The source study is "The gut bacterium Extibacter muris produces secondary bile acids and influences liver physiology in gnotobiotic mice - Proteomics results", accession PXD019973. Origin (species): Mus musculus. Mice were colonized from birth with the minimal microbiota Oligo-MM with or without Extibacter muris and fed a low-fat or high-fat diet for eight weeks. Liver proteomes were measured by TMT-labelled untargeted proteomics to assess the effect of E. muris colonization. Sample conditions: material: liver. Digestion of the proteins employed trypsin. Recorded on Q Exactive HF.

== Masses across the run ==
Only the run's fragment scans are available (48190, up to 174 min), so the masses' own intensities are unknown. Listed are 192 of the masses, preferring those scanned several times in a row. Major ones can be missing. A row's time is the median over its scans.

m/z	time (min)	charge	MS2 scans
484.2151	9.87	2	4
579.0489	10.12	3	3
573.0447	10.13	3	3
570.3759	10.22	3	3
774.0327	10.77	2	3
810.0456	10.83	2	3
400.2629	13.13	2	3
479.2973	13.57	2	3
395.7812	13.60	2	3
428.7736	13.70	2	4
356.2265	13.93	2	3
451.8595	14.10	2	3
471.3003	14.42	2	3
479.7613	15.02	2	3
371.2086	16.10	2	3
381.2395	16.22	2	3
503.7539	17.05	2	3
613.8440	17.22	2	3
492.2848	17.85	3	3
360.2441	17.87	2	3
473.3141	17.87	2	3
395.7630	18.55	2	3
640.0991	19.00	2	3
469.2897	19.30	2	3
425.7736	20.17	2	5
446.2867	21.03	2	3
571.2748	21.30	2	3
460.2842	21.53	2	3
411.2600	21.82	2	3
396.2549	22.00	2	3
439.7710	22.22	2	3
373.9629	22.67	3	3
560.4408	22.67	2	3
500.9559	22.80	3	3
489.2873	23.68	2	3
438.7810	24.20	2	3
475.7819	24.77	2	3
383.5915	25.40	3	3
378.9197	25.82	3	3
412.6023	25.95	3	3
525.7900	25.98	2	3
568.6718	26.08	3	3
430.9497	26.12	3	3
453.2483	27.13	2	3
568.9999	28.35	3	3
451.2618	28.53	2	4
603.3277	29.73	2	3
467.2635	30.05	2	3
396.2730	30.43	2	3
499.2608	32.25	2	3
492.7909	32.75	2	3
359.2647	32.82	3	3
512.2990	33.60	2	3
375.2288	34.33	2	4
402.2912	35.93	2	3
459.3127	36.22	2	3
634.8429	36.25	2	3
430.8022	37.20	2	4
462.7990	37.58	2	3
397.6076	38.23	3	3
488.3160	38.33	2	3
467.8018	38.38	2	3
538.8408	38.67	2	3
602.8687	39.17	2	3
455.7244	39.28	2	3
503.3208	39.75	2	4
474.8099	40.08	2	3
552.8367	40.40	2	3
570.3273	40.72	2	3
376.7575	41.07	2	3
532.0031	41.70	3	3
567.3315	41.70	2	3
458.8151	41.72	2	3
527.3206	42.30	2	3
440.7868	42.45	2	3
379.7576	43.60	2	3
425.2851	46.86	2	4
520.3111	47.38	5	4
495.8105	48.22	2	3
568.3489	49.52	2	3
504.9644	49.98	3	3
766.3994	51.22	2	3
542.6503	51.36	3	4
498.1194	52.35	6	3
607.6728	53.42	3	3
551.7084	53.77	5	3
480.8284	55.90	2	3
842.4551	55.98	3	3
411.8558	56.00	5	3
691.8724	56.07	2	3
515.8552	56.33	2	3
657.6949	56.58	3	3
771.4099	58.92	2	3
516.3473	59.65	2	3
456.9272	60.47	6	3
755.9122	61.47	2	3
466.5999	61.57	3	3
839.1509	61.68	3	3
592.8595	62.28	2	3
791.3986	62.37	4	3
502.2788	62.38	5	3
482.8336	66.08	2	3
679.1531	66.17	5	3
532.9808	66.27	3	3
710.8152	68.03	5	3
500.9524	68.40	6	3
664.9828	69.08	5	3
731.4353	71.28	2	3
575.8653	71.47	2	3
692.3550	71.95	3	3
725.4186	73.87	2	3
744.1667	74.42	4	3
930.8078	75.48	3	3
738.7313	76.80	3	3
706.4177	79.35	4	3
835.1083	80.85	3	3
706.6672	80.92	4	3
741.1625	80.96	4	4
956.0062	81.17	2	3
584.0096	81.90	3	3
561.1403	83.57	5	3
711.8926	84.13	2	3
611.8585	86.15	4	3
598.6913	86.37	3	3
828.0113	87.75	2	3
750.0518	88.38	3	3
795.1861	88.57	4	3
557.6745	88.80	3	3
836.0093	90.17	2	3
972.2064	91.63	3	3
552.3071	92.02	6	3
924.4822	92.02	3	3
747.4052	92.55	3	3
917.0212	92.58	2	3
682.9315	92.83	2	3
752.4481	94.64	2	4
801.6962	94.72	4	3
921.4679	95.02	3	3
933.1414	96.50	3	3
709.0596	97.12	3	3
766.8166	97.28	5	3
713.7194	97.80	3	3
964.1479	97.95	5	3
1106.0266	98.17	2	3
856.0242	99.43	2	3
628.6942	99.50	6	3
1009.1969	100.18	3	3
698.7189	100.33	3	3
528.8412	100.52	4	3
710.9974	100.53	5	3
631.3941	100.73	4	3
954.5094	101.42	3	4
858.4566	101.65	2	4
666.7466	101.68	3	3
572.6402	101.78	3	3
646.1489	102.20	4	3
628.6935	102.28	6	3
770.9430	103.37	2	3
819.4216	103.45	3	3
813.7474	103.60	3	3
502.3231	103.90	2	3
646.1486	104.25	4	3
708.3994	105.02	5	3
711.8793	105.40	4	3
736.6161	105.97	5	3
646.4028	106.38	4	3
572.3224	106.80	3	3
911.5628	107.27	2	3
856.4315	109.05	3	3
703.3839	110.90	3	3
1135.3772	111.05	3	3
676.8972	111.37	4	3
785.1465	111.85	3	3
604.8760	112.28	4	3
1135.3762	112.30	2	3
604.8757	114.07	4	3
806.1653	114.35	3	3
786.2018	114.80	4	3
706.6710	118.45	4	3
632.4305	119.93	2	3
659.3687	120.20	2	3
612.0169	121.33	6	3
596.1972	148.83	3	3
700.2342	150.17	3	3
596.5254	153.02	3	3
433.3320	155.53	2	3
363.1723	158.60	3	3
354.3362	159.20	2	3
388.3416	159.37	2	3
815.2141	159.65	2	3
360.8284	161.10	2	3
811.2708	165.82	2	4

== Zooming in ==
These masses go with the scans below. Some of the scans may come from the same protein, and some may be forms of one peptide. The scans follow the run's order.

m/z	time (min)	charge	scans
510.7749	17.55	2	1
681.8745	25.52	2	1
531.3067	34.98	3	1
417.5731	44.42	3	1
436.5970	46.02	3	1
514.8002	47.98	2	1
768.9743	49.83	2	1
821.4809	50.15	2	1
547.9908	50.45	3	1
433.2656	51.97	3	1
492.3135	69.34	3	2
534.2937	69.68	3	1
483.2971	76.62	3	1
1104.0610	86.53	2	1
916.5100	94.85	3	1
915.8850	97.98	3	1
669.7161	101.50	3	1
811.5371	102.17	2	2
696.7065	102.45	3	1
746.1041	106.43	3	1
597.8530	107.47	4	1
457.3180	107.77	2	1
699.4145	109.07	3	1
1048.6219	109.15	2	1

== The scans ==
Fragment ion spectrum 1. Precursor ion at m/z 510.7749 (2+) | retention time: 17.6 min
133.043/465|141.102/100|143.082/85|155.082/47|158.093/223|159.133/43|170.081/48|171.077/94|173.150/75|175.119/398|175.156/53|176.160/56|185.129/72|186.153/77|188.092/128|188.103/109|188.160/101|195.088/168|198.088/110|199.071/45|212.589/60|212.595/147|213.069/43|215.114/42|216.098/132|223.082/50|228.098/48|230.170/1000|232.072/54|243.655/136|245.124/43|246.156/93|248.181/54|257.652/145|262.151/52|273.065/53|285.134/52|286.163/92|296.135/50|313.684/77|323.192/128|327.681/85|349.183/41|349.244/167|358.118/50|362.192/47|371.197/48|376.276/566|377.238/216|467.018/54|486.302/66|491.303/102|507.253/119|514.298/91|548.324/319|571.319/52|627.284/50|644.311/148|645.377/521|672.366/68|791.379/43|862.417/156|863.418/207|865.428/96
Matched peaks:
175.119	y1 +R
262.151	y2 +S
349.183	y3 +S
507.253	y5 +GT
644.311	y6 +H
377.238	b1 +[TMT6plex]-F
514.298	b2 +H
571.319	b3 +G
672.366	b4 +T
158.093	y1-NH3
245.124	y2-NH3
627.284	y6-NH3
327.681	b4-H2O++
371.197	b5-H2O++
349.244	a1
486.302	a2
296.135	int HGT
230.170	whole tag
Proposed peptides:
1. [TMT6plex]-FHGTSSR (prob. 0.99)
Protein: Carbamoyl-phosphate synthase [ammonia], mitochondrial (Cps1, Q8C196)

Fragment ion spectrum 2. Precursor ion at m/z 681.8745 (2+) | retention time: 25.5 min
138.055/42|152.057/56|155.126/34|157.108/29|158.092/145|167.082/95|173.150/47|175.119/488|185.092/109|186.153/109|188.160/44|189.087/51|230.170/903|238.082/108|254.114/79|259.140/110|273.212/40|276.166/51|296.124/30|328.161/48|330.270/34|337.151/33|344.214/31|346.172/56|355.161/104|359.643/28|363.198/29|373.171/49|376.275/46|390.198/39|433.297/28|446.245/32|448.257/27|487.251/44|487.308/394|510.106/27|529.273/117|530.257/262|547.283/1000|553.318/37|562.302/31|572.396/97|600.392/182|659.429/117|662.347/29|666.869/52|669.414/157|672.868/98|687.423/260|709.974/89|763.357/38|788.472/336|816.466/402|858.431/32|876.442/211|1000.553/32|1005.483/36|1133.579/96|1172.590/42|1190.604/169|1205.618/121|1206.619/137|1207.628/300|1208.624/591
Matched peaks:
175.119	y1 +R
276.166	y2 +T
363.198	y3 +S
547.283	y5 +PS
763.357	y7 +SE
876.442	y8 +L
1005.483	y9 +E
487.308	b2 +K[TMT6plex]E
600.392	b3 +L
687.423	b4 +S
816.466	b5 +E
1000.553	b7 +PS
157.108	y1-H2O
158.092	y1-NH3
259.140	y2-NH3
346.172	y3-NH3
529.273	y5-H2O
530.257	y5-NH3
858.431	y8-H2O
669.414	b4-H2O
448.257	b6-H2O++
330.270	a1
572.396	a3
659.429	a4
788.472	a5
672.868	parent-H2O++
167.082	int PS-H2O
185.092	int PS
189.087	int ST
373.171	int PSST
230.170	whole tag
Proposed peptides:
1. K[TMT6plex]ELSEPSSTR (prob. 0.75)
2. [TMT6plex]-KELSEPSSTR (prob. 0.25)
Protein: Carbamoyl-phosphate synthase [ammonia], mitochondrial (Cps1, Q8C196)

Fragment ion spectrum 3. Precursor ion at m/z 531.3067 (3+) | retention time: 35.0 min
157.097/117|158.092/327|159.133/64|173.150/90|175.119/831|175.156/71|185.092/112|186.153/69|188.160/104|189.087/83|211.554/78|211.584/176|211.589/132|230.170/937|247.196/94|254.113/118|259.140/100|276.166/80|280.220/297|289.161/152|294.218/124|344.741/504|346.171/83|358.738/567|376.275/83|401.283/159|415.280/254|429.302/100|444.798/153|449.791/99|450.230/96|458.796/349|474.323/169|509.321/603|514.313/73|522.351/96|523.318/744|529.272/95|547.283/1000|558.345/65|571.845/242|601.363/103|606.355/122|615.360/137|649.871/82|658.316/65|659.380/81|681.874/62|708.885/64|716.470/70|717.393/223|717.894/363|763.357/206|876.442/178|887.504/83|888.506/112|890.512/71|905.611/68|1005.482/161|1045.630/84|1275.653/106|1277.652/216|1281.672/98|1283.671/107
Matched peaks:
175.119	y1 +R
276.166	y2 +T
450.230	y4 +SS
547.283	y5 +P
763.357	y7 +SE
876.442	y8 +L
1005.482	y9 +E
294.218	b1++ +[TMT6plex]-K[TMT6plex]
716.470	b2 +E
358.738	b2++
415.280	b3++ +L
458.796	b4++ +S
1045.630	b5 +E
523.318	b5++
571.845	b6++ +P
615.360	b7++ +S
158.092	y1-NH3
259.140	y2-NH3
346.171	y3-NH3
529.272	y5-H2O
658.316	y6-H2O
449.791	b4-H2O++
514.313	b5-H2O++
606.355	b7-H2O++
649.871	b8-H2O++
157.097	int PS-CO
185.092	int PS
189.087	int ST
230.170	whole tag
Proposed peptides:
1. [TMT6plex]-K[TMT6plex]ELSEPSSTR (prob. 0.99)
Protein: Carbamoyl-phosphate synthase [ammonia], mitochondrial (Cps1, Q8C196)

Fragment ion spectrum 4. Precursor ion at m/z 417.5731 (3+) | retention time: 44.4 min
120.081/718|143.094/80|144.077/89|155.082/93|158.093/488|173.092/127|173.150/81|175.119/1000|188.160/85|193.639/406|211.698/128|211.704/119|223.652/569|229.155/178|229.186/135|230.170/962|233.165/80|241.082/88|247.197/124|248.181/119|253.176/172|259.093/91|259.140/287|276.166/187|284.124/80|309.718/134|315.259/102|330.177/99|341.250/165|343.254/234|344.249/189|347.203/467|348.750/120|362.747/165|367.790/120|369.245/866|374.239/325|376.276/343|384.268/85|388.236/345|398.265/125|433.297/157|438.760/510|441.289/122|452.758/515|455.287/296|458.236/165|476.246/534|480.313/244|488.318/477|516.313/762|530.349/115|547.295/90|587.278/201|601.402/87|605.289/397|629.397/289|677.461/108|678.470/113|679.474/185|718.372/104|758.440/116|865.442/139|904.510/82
Matched peaks:
175.119	y1 +R
276.166	y2 +T
347.203	y3 +A
476.246	y4 +E
605.289	y5 +E
718.372	y6 +L
865.442	y7 +F
193.639	b1++ +[TMT6plex]-R
388.236	b4++ +FLE
904.510	b5 +E
452.758	b5++
158.093	y1-NH3
259.140	y2-NH3
330.177	y3-NH3
458.236	y4-H2O
587.278	y5-H2O
516.313	b2-NH3
629.397	b3-NH3
758.440	b4-NH3
155.082	int AT-H2O
173.092	int AT
241.082	int EE-H2O
259.093	int EE
120.081	F immonium
230.170	whole tag
Proposed peptides:
1. [TMT6plex]-RFLEEATR (prob. 0.99)
Protein: Carbamoyl-phosphate synthase [ammonia], mitochondrial (Cps1, Q8C196)

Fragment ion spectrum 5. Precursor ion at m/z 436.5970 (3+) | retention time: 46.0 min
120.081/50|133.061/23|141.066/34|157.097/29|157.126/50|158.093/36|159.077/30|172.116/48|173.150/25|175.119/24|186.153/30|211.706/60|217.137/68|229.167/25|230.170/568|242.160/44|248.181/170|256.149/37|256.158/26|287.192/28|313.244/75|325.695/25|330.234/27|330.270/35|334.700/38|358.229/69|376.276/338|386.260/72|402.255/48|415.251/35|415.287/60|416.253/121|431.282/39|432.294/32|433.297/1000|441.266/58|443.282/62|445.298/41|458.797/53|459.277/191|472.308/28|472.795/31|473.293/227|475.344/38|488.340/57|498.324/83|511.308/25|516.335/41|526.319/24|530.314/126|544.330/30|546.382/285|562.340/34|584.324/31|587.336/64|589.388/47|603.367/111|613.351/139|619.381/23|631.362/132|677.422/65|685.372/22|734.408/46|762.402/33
Matched peaks:
376.276	y1 +K[TMT6plex]
433.297	y2 +G
546.382	y3 +L
677.422	y4 +M
473.293	b2 +DK[TMT6plex]
530.314	b3 +G
631.362	b4 +T
762.402	b5 +M
415.287	y2-H2O
613.351	b4-H2O
445.298	a2
603.367	a4
734.408	a5
141.066	int GT-H2O
159.077	int GT
498.324	int K[TMT6plex]GT-H2O
516.335	int K[TMT6plex]GT
230.170	whole tag
Proposed peptides:
1. DK[TMT6plex]GTMLGK[TMT6plex] (prob. 0.99)
Protein: Carbamoyl-phosphate synthase [ammonia], mitochondrial (Cps1, Q8C196)

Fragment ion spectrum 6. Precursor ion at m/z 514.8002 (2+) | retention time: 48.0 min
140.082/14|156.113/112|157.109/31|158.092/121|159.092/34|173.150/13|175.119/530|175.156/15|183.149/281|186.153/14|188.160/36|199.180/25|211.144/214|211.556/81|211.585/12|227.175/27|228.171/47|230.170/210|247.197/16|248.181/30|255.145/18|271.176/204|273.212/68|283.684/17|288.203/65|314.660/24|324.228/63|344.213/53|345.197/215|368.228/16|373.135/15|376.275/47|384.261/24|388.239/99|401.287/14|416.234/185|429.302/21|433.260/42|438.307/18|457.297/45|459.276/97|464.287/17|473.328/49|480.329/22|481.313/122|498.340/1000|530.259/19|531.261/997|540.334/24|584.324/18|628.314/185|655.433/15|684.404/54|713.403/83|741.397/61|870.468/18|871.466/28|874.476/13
Matched peaks:
175.119	y1 +R
288.203	y2 +L
401.287	y3 +I
498.340	y4 +P
684.404	y6 +AD
345.197	b1 +[TMT6plex]-D
416.234	b2 +A
531.261	b3 +D
628.314	b4 +P
741.397	b5 +I
157.109	y1-H2O
158.092	y1-NH3
271.176	y2-NH3
384.261	y3-NH3
480.329	y4-H2O
481.313	y4-NH3
388.239	a2
713.403	a5
183.149	int PI-CO
199.180	int IL-CO
211.144	int PI
227.175	int IL
324.228	int PIL
230.170	whole tag
Proposed peptides:
1. [TMT6plex]-DADPILR (prob. 0.99)
Protein: Carbamoyl-phosphate synthase [ammonia], mitochondrial (Cps1, Q8C196)

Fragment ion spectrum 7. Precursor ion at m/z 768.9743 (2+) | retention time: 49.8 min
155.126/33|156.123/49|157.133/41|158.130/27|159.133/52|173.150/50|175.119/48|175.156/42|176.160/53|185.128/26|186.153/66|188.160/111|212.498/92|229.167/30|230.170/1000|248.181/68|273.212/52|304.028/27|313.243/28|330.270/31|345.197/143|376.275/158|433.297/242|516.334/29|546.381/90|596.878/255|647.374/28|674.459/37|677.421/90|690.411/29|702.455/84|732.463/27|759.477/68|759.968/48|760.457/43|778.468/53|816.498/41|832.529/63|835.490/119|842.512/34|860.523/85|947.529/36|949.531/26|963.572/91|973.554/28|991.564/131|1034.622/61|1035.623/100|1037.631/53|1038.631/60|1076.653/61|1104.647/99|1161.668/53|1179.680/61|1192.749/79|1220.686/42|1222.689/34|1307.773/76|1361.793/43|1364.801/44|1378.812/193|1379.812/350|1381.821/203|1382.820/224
Against scan 5, the neutral mass is about 229.16 Da heavier. Recurring here: scan 5's y1, y2, y3 and y4. Shifted by that mass: that scan's b2 to 702.455, b3 to 759.477, b4 to 860.523, b5 to 991.564.
Matched peaks:
376.275	y1 +K[TMT6plex]
433.297	y2 +G
546.381	y3 +L
677.421	y4 +M
778.468	y5 +T
835.490	y6 +G
1192.749	y7 +K[TMT6plex]
596.878	y7++
345.197	b1 +[TMT6plex]-D
702.455	b2 +K[TMT6plex]
759.477	b3 +G
860.523	b4 +T
991.564	b5 +M
1104.647	b6 +L
1161.668	b7 +G
842.512	b4-H2O
973.554	b5-H2O
674.459	a2
832.529	a4
963.572	a5
1076.653	a6
759.968	parent-H2O++
760.457	parent-NH3++
516.334	int K[TMT6plex]GT
647.374	int K[TMT6plex]GTM
230.170	whole tag
Proposed peptides:
1. [TMT6plex]-DK[TMT6plex]GTMLGK[TMT6plex] (prob. 0.99)
Protein: Carbamoyl-phosphate synthase [ammonia], mitochondrial (Cps1, Q8C196)

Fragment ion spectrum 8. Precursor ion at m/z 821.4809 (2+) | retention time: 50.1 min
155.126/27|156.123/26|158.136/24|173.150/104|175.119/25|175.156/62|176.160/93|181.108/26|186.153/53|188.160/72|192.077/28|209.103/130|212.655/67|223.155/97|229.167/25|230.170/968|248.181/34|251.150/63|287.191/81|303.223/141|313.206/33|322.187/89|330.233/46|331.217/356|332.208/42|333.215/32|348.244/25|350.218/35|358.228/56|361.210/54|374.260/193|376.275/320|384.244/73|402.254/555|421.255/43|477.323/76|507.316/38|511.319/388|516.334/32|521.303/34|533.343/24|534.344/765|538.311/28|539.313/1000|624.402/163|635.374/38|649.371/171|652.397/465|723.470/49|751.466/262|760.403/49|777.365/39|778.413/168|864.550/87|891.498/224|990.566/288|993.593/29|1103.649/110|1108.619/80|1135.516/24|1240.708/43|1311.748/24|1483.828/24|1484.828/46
Matched peaks:
376.275	y1 +K[TMT6plex]
477.323	y2 +T
534.344	y3 +G
649.371	y4 +D
778.413	y5 +E
891.498	y6 +L
990.566	y7 +V
1103.649	y8 +I
1240.708	y9 +H
1311.748	y10 +A
331.217	b1 +[TMT6plex]-T
402.254	b2 +A
539.313	b3 +H
652.397	b4 +I
751.466	b5 +V
864.550	b6 +L
993.593	b7 +E
1108.619	b8 +D
516.334	y3-H2O
760.403	y5-H2O
384.244	b2-H2O
521.303	b3-H2O
303.223	a1
374.260	a2
511.319	a3
624.402	a4
723.470	a5
181.108	int AH-CO
209.103	int AH
223.155	int HI-CO
251.150	int HI
322.187	int AHI
350.218	int HIV
421.255	int AHIV
230.170	whole tag
Proposed peptides:
1. [TMT6plex]-TAHIVLEDGTK[TMT6plex] (prob. 0.99)
Protein: Carbamoyl-phosphate synthase [ammonia], mitochondrial (Cps1, Q8C196)

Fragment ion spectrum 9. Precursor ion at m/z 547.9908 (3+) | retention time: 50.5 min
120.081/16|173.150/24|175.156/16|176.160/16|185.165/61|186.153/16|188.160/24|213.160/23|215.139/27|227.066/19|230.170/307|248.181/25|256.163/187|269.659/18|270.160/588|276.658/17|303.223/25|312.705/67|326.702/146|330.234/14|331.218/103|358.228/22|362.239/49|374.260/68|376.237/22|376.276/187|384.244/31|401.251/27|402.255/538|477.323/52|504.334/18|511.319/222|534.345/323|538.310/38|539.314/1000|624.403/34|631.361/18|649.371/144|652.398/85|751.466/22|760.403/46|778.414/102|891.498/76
The same neutral mass as scan 8, in a different charge state and at about the same time. The peaks in common include scan 8's b4, b5, y1, y2, y3, y4, y5 and y6.
Matched peaks:
376.276	y1 +K[TMT6plex]
477.323	y2 +T
534.345	y3 +G
649.371	y4 +D
778.414	y5 +E
891.498	y6 +L
331.218	b1 +[TMT6plex]-T
402.255	b2 +A
539.314	b3 +H
270.160	b3++
652.398	b4 +I
326.702	b4++
751.466	b5 +V
376.237	b5++
631.361	y4-H2O
760.403	y5-H2O
384.244	b2-H2O
303.223	a1
374.260	a2
511.319	a3
624.403	a4
185.165	int IV-CO
213.160	int IV
230.170	whole tag
Proposed peptides:
1. [TMT6plex]-TAHIVLEDGTK[TMT6plex] (prob. 0.99)
Protein: Carbamoyl-phosphate synthase [ammonia], mitochondrial (Cps1, Q8C196)

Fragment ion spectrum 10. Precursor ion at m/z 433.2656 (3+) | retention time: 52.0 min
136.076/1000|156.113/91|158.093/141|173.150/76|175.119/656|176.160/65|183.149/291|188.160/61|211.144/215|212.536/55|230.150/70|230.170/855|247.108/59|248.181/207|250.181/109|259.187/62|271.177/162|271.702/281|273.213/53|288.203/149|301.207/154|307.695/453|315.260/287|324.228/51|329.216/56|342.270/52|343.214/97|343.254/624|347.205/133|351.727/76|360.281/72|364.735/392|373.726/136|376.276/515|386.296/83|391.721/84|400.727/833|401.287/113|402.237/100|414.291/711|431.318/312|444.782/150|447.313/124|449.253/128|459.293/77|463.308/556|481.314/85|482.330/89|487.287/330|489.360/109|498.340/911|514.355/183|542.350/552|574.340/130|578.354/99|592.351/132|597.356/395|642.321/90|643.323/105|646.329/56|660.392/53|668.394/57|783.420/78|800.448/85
Relative to scan 6, the neutral mass is about 269.19 Da heavier. Recurring here: that scan's y1, y2, y3 and y4. Shifted by that mass: scan 6's b3 to 800.448 (b5 here).
Matched peaks:
175.119	y1 +R
288.203	y2 +L
401.287	y3 +I
498.340	y4 +P
343.254	b1 +[TMT6plex]-L
250.181	b2++ +R
307.695	b3++ +D
343.214	b4++ +A
800.448	b5 +D
400.727	b5++
449.253	b6++ +P
158.093	y1-NH3
271.177	y2-NH3
481.314	y4-NH3
482.330	b2-NH3
597.356	b3-NH3
668.394	b4-NH3
783.420	b5-NH3
391.721	b5-H2O++
315.260	a1
324.228	int PIL
230.170	whole tag
Proposed peptides:
1. [TMT6plex]-LRDADPILR (prob. 0.99)
Protein: Carbamoyl-phosphate synthase [ammonia], mitochondrial (Cps1, Q8C196)

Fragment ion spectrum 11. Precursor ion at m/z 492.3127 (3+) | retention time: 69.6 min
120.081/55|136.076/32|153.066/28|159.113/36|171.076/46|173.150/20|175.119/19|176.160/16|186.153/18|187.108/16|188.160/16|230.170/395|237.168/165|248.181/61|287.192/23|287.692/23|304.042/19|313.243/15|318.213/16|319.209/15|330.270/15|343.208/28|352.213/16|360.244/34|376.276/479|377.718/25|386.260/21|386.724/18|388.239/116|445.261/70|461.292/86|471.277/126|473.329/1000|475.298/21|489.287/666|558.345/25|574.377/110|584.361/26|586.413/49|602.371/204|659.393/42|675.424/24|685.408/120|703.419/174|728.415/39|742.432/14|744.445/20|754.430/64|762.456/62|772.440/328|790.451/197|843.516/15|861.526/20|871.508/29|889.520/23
Matched peaks:
376.276	y1 +K[TMT6plex]
473.329	y2 +P
237.168	y2++
586.413	y3 +L
287.192	b1 +[TMT6plex]-G
388.239	b2 +T
489.287	b3 +T
602.371	b4 +I
703.419	b5 +T
790.451	b6 +S
889.520	b7 +V
471.277	b3-H2O
584.361	b4-H2O
685.408	b5-H2O
772.440	b6-H2O
871.508	b7-H2O
360.244	a2
461.292	a3
574.377	a4
675.424	a5
762.456	a6
861.526	a7
159.113	int SV-CO
187.108	int SV
230.170	whole tag
Proposed peptides:
1. [TMT6plex]-GTTITSVLPK[TMT6plex] (prob. 0.99)
Protein: Carbamoyl-phosphate synthase [ammonia], mitochondrial (Cps1, Q8C196)

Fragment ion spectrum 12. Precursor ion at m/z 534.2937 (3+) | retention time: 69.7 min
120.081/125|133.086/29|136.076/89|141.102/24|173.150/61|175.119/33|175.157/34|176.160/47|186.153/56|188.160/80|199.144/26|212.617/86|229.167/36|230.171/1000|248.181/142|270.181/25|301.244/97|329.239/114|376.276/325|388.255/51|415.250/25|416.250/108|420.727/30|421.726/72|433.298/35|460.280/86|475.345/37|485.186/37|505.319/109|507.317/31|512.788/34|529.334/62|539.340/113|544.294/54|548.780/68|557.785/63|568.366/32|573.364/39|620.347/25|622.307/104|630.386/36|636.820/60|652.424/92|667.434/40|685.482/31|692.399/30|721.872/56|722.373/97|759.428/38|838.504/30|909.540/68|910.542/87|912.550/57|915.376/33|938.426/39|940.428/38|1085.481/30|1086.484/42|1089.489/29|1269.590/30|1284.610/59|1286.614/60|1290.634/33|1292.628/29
Matched peaks:
376.276	y1 +K[TMT6plex]
505.319	y2 +E
421.726	y5++ +SID[Cation:Na]
636.820	y9++
329.239	b1 +[TMT6plex]-V
460.280	b2 +M
573.364	b3 +I
630.386	b4 +G
759.428	b5 +E
301.244	a1
230.171	whole tag
Proposed peptides:
1. [TMT6plex]-VMIGESIDEK[TMT6plex] plus a sodium ion in place of a proton (+21.982 Da), site not determined (prob. 0.90)
Protein: Carbamoyl-phosphate synthase [ammonia], mitochondrial (Cps1, Q8C196)

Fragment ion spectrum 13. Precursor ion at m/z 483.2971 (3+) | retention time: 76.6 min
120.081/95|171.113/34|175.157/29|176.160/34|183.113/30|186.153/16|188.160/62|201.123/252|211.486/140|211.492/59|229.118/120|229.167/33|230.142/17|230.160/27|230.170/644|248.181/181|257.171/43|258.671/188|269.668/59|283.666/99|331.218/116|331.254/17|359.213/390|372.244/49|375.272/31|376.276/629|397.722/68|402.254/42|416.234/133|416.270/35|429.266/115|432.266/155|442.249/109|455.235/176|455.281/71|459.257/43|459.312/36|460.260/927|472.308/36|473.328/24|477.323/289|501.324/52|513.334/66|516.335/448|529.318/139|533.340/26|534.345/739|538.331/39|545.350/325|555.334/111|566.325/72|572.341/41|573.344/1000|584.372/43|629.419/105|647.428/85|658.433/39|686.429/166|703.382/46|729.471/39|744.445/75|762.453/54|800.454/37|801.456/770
Matched peaks:
376.276	y1 +K[TMT6plex]
477.323	y2 +T
534.345	y3 +G
647.428	y4 +L
762.453	y5 +D
359.213	b1 +[TMT6plex]-E
460.260	b2 +T
573.344	b3 +L
686.429	b4 +I
801.456	b5 +D
459.312	y2-H2O
230.160	y2-H2O++
516.335	y3-H2O
258.671	y3-H2O++
629.419	y4-H2O
744.445	y5-H2O
429.266	y6-H2O++
442.249	b2-H2O
555.334	b3-H2O
331.218	a1
432.266	a2
658.433	a4
171.113	int LG
201.123	int ID-CO
229.118	int ID
230.170	whole tag
Proposed peptides:
1. [TMT6plex]-ETLIDLGTK[TMT6plex] (prob. 0.99)
Protein: Carbamoyl-phosphate synthase [ammonia], mitochondrial (Cps1, Q8C196)

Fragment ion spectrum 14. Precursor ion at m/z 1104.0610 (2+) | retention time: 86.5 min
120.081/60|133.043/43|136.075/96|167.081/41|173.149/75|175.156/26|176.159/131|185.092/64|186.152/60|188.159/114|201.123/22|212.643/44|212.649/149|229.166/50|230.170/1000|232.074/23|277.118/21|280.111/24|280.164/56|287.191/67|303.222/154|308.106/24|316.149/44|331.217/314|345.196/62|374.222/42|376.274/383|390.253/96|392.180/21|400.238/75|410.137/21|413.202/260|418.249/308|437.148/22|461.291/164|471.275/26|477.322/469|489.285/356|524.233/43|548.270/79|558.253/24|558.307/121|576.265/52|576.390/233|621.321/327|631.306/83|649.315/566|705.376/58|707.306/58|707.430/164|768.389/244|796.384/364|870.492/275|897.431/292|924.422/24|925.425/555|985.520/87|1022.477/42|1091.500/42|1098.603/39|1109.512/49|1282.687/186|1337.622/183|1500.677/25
Matched peaks:
376.274	y1 +K[TMT6plex]
477.322	y2 +T
576.390	y3 +V
707.430	y4 +M
870.492	y5 +Y
985.520	y6 +D
1098.603	y7 +L
1282.687	y9 +PS
331.217	b1 +[TMT6plex]-T
418.249	b2 +S
489.285	b3 +A
649.315	b4 +C[Carbamidomethyl]
796.384	b5 +F
925.425	b6 +E
1022.477	b7 +P
1109.512	b8 +S
1337.622	b10 +LD
1500.677	b11 +Y
400.238	b2-H2O
471.275	b3-H2O
631.306	b4-H2O
1091.500	b8-H2O
303.222	a1
390.253	a2
461.291	a3
621.321	a4
768.389	a5
897.431	a6
167.081	int PS-H2O
185.092	int PS
201.123	int SL
232.074	int AC[Carbamidomethyl]
277.118	int FE
280.111	int C[Carbamidomethyl]F-CO
308.106	int C[Carbamidomethyl]F
316.149	int SLD
392.180	int LDY
410.137	int DYM
413.202	int PSLD
437.148	int C[Carbamidomethyl]FE
576.265	int PSLDY
707.306	int PSLDYM
120.081	F immonium
133.043	C(cam) immonium
136.075	Y immonium
230.170	whole tag
Proposed peptides:
1. [TMT6plex]-TSAC[Carbamidomethyl]FEPSLDYMVTK[TMT6plex] (prob. 0.99)
Protein: Carbamoyl-phosphate synthase [ammonia], mitochondrial (Cps1, Q8C196)

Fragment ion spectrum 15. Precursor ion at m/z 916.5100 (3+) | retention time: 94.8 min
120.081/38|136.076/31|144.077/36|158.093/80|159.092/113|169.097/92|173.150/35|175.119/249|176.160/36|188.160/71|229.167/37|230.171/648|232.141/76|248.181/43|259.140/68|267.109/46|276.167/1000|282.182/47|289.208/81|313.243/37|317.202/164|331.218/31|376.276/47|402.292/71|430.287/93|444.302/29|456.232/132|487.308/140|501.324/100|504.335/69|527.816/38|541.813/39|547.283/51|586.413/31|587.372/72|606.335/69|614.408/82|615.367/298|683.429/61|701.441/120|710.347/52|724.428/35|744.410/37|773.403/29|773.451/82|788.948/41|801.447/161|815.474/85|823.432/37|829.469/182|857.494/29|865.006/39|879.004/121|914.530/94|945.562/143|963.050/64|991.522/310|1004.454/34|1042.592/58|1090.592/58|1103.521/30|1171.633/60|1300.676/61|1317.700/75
Matched peaks:
175.119	y1 +R
276.167	y2 +T
547.283	y5 +GVD
710.347	y6 +Y
823.432	y7 +I
991.522	y9 +PA
1090.592	y10 +V
724.428	y11++ +K[TMT6plex]
788.948	y12++ +E
317.202	b1 +[TMT6plex]-S
430.287	b2 +L
487.308	b3 +G
615.367	b4 +Q
801.447	b5 +W
914.530	b6 +L
1042.592	b7 +Q
1171.633	b8 +E
1300.676	b9 +E
829.469	b10++ +K[TMT6plex]
879.004	b11++ +V
963.050	b13++ +PA
158.093	y1-NH3
259.140	y2-NH3
289.208	a1
402.292	a2
587.372	a4
773.451	a5
169.097	int PA
282.182	int PAI
683.429	int EK[TMT6plex]VP
744.410	int QEEK[TMT6plex]
136.076	Y immonium
159.092	W immonium
230.171	whole tag
Proposed peptides:
1. [TMT6plex]-SLGQWLQEEK[TMT6plex]VPAIYGVDTR (prob. 0.99)
Protein: Carbamoyl-phosphate synthase [ammonia], mitochondrial (Cps1, Q8C196)

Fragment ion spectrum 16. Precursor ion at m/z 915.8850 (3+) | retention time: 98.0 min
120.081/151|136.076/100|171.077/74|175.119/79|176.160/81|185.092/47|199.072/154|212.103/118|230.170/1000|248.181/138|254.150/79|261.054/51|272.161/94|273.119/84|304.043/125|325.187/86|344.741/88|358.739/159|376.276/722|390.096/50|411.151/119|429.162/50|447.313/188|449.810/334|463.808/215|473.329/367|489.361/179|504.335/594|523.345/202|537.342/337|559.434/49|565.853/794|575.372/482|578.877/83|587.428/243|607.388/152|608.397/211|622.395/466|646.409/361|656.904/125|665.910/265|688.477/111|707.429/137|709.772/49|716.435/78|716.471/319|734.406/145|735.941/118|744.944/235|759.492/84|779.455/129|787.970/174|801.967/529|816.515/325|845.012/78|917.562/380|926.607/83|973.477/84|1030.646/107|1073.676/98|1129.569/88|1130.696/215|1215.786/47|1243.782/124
Matched peaks:
376.276	y1 +K[TMT6plex]
447.313	y2 +A
504.335	y3 +G
575.372	y4 +A
646.409	y5 +A
759.492	y6 +L
816.515	y7 +G
917.562	y8 +T
1030.646	y9 +I
587.428	b1 +[TMT6plex]-K[TMT6plex]
716.471	b2 +E
358.739	b2++
926.607	b4 +PL
463.808	b4++
1073.676	b5 +F
537.342	b5++
1130.696	b6 +G
565.853	b6++
1243.782	b7 +I
622.395	b7++
665.910	b8++ +S
716.435	b9++ +T
744.944	b10++ +G
801.967	b11++ +N
656.904	b8-H2O++
707.429	b9-H2O++
735.941	b10-H2O++
559.434	a1
688.477	a2
1215.786	a7
254.150	int ITG-H2O
272.161	int ITG
273.119	int TGN
120.081	F immonium
230.170	whole tag
Proposed peptides:
1. [TMT6plex]-K[TMT6plex]EPLFGISTGNIITGLAAGAK[TMT6plex] (prob. 0.99)
Protein: Carbamoyl-phosphate synthase [ammonia], mitochondrial (Cps1, Q8C196)

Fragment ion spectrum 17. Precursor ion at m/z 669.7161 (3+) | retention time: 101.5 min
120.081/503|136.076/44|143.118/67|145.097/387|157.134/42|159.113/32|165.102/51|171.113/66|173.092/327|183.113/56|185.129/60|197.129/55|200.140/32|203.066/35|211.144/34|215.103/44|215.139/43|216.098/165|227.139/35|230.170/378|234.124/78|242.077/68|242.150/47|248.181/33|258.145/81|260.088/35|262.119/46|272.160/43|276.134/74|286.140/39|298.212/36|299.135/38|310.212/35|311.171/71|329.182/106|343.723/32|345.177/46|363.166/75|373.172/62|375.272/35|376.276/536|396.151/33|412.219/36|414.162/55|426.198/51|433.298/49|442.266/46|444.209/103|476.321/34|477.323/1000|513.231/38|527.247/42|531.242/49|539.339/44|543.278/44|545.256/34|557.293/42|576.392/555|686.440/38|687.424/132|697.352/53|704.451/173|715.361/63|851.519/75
Matched peaks:
376.276	y1 +K[TMT6plex]
477.323	y2 +T
576.392	y3 +V
704.451	y4 +Q
851.519	y5 +F
173.092	b2 +TA
272.160	b3 +V
531.242	b6 +DSG
715.361	b8 +IA
686.440	y4-H2O
687.424	y4-NH3
343.723	y4-H2O++
513.231	b6-H2O
697.352	b8-H2O
145.097	a2
143.118	int AV-CO
157.134	int IA-CO
171.113	int AV
185.129	int IA
197.129	int LT-H2O
203.066	int DS
215.103	int VD
215.139	int LT
216.098	int TN
234.124	int NF-CO
242.077	int DSG-H2O
242.150	int GIA
258.145	int SGI
260.088	int DSG
262.119	int NF
276.134	int FQ
286.140	int AVD
298.212	int IAL
311.171	int LTN-H2O
329.182	int LTN
363.166	int TNF
373.172	int AVDS
442.266	int LLTN
120.081	F immonium
230.170	whole tag
Proposed peptides:
1. TAVDSGIALLTNFQVTK[TMT6plex] (prob. 0.95)
Protein: Carbamoyl-phosphate synthase [ammonia], mitochondrial (Cps1, Q8C196)

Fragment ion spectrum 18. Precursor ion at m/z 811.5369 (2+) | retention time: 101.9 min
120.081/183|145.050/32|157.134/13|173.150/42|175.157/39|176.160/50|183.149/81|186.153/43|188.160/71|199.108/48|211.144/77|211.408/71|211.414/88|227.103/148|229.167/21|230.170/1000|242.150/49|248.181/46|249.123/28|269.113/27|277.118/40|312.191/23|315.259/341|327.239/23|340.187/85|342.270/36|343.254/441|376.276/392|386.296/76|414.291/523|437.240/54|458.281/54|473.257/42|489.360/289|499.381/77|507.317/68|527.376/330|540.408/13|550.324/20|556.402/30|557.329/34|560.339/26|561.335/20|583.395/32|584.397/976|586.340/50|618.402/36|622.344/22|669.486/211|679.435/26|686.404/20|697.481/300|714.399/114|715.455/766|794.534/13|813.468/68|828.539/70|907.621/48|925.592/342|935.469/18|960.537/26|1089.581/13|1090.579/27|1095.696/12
Matched peaks:
376.276	y1 +K[TMT6plex]
489.360	y2 +I
618.402	y3 +E
715.455	y4 +P
828.539	y5 +L
925.592	y6 +P
1095.696	y8 +GI
343.254	b1 +[TMT6plex]-I
414.291	b2 +A
527.376	b3 +L
584.397	b4 +G
697.481	b5 +I
794.534	b6 +P
907.621	b7 +L
315.259	a1
386.296	a2
499.381	a3
556.402	a4
669.486	a5
183.149	int IP-CO
199.108	int PE-CO
211.144	int IP
227.103	int PE
242.150	int ALG
340.187	int LPE
437.240	int PLPE
550.324	int PLPEI
230.170	whole tag
Proposed peptides:
1. [TMT6plex]-IALGIPLPEIK[TMT6plex] (prob. 0.99)
Protein: Carbamoyl-phosphate synthase [ammonia], mitochondrial (Cps1, Q8C196)

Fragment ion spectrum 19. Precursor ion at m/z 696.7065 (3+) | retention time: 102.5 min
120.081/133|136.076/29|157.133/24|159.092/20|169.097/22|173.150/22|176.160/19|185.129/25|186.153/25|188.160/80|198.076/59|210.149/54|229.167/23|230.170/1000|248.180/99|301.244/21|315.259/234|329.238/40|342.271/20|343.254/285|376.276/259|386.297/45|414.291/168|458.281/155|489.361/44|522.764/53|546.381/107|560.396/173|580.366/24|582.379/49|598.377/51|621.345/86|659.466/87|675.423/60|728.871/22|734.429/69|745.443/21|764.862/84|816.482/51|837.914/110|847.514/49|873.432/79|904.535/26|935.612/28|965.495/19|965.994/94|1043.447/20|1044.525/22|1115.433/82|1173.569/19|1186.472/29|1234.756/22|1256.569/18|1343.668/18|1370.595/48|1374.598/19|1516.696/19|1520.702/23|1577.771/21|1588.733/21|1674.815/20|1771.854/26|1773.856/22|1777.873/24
Matched peaks:
376.276	y1 +K[TMT6plex]
489.361	y2 +L
560.396	y3 +A
675.423	y4 +D
1044.525	y7 +SME[Cation:Na]
522.764	y7++
1173.569	y8 +E
1343.668	y10 +AV
1577.771	y12 +SF
1674.815	y13 +P
837.914	y13++
873.432	y14++ +A
343.254	b1 +[TMT6plex]-I
414.291	b2 +A
598.377	b4 +PS
745.443	b5 +F
816.482	b6 +A
580.366	b4-H2O
315.259	a1
386.297	a2
157.133	int AL-CO
169.097	int AP
185.129	int AL
120.081	F immonium
230.170	whole tag
Proposed peptides:
1. [TMT6plex]-IAPSFAVESMEDALK[TMT6plex] with a sodium ion in place of a proton (+21.982 Da); the site is not settled (prob. 0.90)
Protein: Carbamoyl-phosphate synthase [ammonia], mitochondrial (Cps1, Q8C196)

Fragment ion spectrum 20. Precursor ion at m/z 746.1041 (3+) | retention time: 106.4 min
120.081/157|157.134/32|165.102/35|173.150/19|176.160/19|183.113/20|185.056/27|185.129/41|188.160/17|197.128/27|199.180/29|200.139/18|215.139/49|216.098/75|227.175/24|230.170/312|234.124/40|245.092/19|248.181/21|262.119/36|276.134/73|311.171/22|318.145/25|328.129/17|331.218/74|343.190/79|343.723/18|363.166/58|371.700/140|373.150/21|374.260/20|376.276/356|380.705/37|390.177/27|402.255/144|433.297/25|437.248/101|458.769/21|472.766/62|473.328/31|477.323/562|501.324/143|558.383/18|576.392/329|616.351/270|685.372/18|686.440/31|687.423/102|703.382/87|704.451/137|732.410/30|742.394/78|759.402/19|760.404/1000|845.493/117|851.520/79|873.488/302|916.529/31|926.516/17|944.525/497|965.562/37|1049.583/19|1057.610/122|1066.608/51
Relative to scan 17, this peptide measures about 229.16 Da heavier. Shared peaks include that scan's y1, y2, y3, y4 and y5. Shifted by that mass: that scan's b2 to 402.255, b3 to 501.324, b6 to 760.404, b8 to 944.525.
Matched peaks:
376.276	y1 +K[TMT6plex]
477.323	y2 +T
576.392	y3 +V
704.451	y4 +Q
851.520	y5 +F
965.562	y6 +N
1066.608	y7 +T
331.218	b1 +[TMT6plex]-T
402.255	b2 +A
501.324	b3 +V
616.351	b4 +D
703.382	b5 +S
760.404	b6 +G
873.488	b7 +I
944.525	b8 +A
1057.610	b9 +L
558.383	y3-H2O
686.440	y4-H2O
687.423	y4-NH3
343.723	y4-H2O++
1049.583	y7-NH3
685.372	b5-H2O
742.394	b6-H2O
926.516	b8-H2O
374.260	a2
473.328	a3
732.410	a6
845.493	a7
916.529	a8
157.134	int IA-CO
185.129	int IA
197.128	int LT-H2O
199.180	int LL-CO
215.139	int LT
216.098	int TN
227.175	int LL
234.124	int NF-CO
262.119	int NF
276.134	int FQ
363.166	int TNF
390.177	int NFQ
120.081	F immonium
230.170	whole tag
Proposed peptides:
1. [TMT6plex]-TAVDSGIALLTNFQVTK[TMT6plex] (prob. 0.99)
Protein: Carbamoyl-phosphate synthase [ammonia], mitochondrial (Cps1, Q8C196)

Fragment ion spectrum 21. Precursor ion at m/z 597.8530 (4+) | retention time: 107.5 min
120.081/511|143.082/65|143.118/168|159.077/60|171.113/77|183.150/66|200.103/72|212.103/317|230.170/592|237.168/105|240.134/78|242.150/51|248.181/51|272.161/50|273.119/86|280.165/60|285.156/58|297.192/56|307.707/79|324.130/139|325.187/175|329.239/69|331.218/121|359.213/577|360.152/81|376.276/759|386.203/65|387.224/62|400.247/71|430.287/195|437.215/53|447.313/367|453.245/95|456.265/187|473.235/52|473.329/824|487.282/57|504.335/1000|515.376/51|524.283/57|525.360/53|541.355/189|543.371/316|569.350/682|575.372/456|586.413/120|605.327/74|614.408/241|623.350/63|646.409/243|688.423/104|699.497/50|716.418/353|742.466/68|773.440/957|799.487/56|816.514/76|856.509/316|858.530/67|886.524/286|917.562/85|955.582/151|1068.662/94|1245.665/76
Against scan 16, this peptide measures about 357.25 Da lighter. Recurring here: that scan's y1, y2, y3, y4, y5, y7 and y8. Moved by the same mass: scan 16's b2 to 359.213 (b1 here), b4 to 569.350 (b3 here), b5 to 716.418 (b4 here), b6 to 773.440 (b5 here), b7 to 886.524 (b6 here).
Matched peaks:
376.276	y1 +K[TMT6plex]
447.313	y2 +A
504.335	y3 +G
575.372	y4 +A
646.409	y5 +A
816.514	y7 +GL
917.562	y8 +T
359.213	b1 +[TMT6plex]-E
456.265	b2 +P
569.350	b3 +L
716.418	b4 +F
773.440	b5 +G
886.524	b6 +I
1245.665	b10
430.287	y2-NH3
742.466	y6-NH3
799.487	y7-NH3
400.247	y7-NH3++
331.218	a1
541.355	a3
688.423	a4
858.530	a6
143.082	int AA
143.118	int GI-CO
159.077	int TG
171.113	int GI
200.103	int AAG
242.150	int GLA
272.161	int ITG
273.119	int TGN
285.156	int GNI
360.152	int STGN
386.203	int TGNI
120.081	F immonium
230.170	whole tag
Proposed peptides:
1. [TMT6plex]-EPLFGISTGNIITGLAAGAK[TMT6plex] (prob. 0.99)
Protein: Carbamoyl-phosphate synthase [ammonia], mitochondrial (Cps1, Q8C196)

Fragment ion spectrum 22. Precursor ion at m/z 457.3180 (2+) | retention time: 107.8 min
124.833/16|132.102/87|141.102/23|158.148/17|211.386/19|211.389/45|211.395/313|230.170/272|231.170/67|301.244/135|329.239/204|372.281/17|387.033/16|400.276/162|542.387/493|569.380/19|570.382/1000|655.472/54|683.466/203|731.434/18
Matched peaks:
132.102	y1 +L
231.170	y2 +V
329.239	b1 +[TMT6plex]-V
400.276	b2 +A
570.382	b4 +GL
683.466	b5 +L
301.244	a1
372.281	a2
542.387	a4
655.472	a5
230.170	whole tag
Proposed peptides:
1. [TMT6plex]-VAGLLVL (prob. 0.98)
Protein: Carbamoyl-phosphate synthase [ammonia], mitochondrial (Cps1, Q8C196) (or a close relative)

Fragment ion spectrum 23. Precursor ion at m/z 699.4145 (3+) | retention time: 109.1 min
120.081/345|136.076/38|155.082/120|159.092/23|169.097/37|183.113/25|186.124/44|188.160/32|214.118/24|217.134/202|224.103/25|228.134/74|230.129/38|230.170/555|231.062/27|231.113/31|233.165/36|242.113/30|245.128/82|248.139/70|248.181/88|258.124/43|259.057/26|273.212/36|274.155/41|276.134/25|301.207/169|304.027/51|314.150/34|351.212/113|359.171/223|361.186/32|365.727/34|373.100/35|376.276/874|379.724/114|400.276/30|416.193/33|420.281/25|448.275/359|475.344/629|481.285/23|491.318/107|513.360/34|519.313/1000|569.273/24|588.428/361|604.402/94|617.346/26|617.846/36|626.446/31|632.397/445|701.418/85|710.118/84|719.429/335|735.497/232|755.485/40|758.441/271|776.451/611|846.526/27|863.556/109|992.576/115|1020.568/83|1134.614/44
Matched peaks:
376.276	y1 +K[TMT6plex]
475.344	y2 +V
588.428	y3 +L
735.497	y4 +F
863.556	y5 +Q
301.207	b1 +[TMT6plex]-A
448.275	b2 +F
519.313	b3 +A
632.397	b4 +I
719.429	b5 +S
776.451	b6 +G
1020.568	b8 +PF
1134.614	b9 +N
846.526	y5-NH3
701.418	b5-H2O
758.441	b6-H2O
273.212	a1
420.281	a2
491.318	a3
604.402	a4
992.576	a8
155.082	int GP
186.124	int NV-CO
214.118	int NV
217.134	int PF-CO
224.103	int SGP-H2O
228.134	int VQ
242.113	int SGP
245.128	int PF
248.139	int QF-CO
276.134	int QF
359.171	int PFN
361.186	int FNV
416.193	int GPFN
120.081	F immonium
230.170	whole tag
Proposed peptides:
1. [TMT6plex]-AFAISGPFNVQFLVK[TMT6plex] (prob. 0.99)
Protein: Carbamoyl-phosphate synthase [ammonia], mitochondrial (Cps1, Q8C196)

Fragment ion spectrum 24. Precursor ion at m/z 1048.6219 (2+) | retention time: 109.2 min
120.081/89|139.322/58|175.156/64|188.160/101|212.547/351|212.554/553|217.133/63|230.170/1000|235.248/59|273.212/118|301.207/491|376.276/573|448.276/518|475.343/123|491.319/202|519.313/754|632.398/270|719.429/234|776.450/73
The same neutral mass as scan 23, at another charge and at about the same time. Recurring here: that scan's b1, b2, b3, b4, b5, b6, y1 and y2.
Matched peaks:
376.276	y1 +K[TMT6plex]
475.343	y2 +V
301.207	b1 +[TMT6plex]-A
448.276	b2 +F
519.313	b3 +A
632.398	b4 +I
719.429	b5 +S
776.450	b6 +G
273.212	a1
491.319	a3
120.081	F immonium
230.170	whole tag
Proposed peptides:
1. [TMT6plex]-AFAISGPFNVQFLVK[TMT6plex] (prob. 0.99)
Protein: Carbamoyl-phosphate synthase [ammonia], mitochondrial (Cps1, Q8C196)

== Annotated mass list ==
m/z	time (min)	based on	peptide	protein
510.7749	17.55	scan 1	[TMT6plex]-FHGTSSR	Cps1
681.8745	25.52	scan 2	K[TMT6plex]ELSEPSSTR (site uncertain)	Cps1
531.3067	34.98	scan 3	[TMT6plex]-K[TMT6plex]ELSEPSSTR	Cps1
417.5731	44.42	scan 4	[TMT6plex]-RFLEEATR	Cps1
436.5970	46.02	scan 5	DK[TMT6plex]GTMLGK[TMT6plex]	Cps1
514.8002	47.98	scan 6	[TMT6plex]-DADPILR	Cps1
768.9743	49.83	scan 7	[TMT6plex]-DK[TMT6plex]GTMLGK[TMT6plex]	Cps1
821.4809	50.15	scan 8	[TMT6plex]-TAHIVLEDGTK[TMT6plex]	Cps1
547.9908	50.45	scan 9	[TMT6plex]-TAHIVLEDGTK[TMT6plex]	Cps1
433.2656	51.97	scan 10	[TMT6plex]-LRDADPILR	Cps1
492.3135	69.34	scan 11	[TMT6plex]-GTTITSVLPK[TMT6plex]	Cps1
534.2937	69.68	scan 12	[TMT6plex]-VMIGESIDEK[TMT6plex] + a sodium ion in place of a proton (+21.982 Da) (site open)	Cps1
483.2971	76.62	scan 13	[TMT6plex]-ETLIDLGTK[TMT6plex]	Cps1
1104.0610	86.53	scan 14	[TMT6plex]-TSAC[Carbamidomethyl]FEPSLDYMVTK[TMT6plex]	Cps1
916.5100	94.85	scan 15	[TMT6plex]-SLGQWLQEEK[TMT6plex]VPAIYGVDTR	Cps1
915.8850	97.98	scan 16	[TMT6plex]-K[TMT6plex]EPLFGISTGNIITGLAAGAK[TMT6plex]	Cps1
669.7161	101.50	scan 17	TAVDSGIALLTNFQVTK[TMT6plex]	Cps1
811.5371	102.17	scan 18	[TMT6plex]-IALGIPLPEIK[TMT6plex]	Cps1
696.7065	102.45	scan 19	[TMT6plex]-IAPSFAVESMEDALK[TMT6plex] plus a sodium ion in place of a proton (+21.982 Da), site not determined	Cps1
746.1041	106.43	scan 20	[TMT6plex]-TAVDSGIALLTNFQVTK[TMT6plex]	Cps1
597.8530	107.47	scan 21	[TMT6plex]-EPLFGISTGNIITGLAAGAK[TMT6plex]	Cps1
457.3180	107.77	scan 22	[TMT6plex]-VAGLLVL	Cps1 (or a close relative)
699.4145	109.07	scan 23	[TMT6plex]-AFAISGPFNVQFLVK[TMT6plex]	Cps1
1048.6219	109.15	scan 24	[TMT6plex]-AFAISGPFNVQFLVK[TMT6plex]	Cps1

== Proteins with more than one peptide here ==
- Scans 1, 2, 3, 4, 5, 6, 7, 8, 9, 10, 11, 12, 13, 14, 15, 16, 17, 18, 19, 20, 21, 22, 23 and 24: 19 peptides of Carbamoyl-phosphate synthase [ammonia], mitochondrial (Cps1, Q8C196). These scans cover residues 45-55, 128-134, 148-167, 175-182, 287-307, 403-412, 561-575, 604-612, 741-751, 758-772, 781-787, 841-850, 1150-1157, 1233-1247, 1282-1291, 1318-1326 and 1455-1471 of its 1500 residues. 1 of the peptides could also come from a close relative.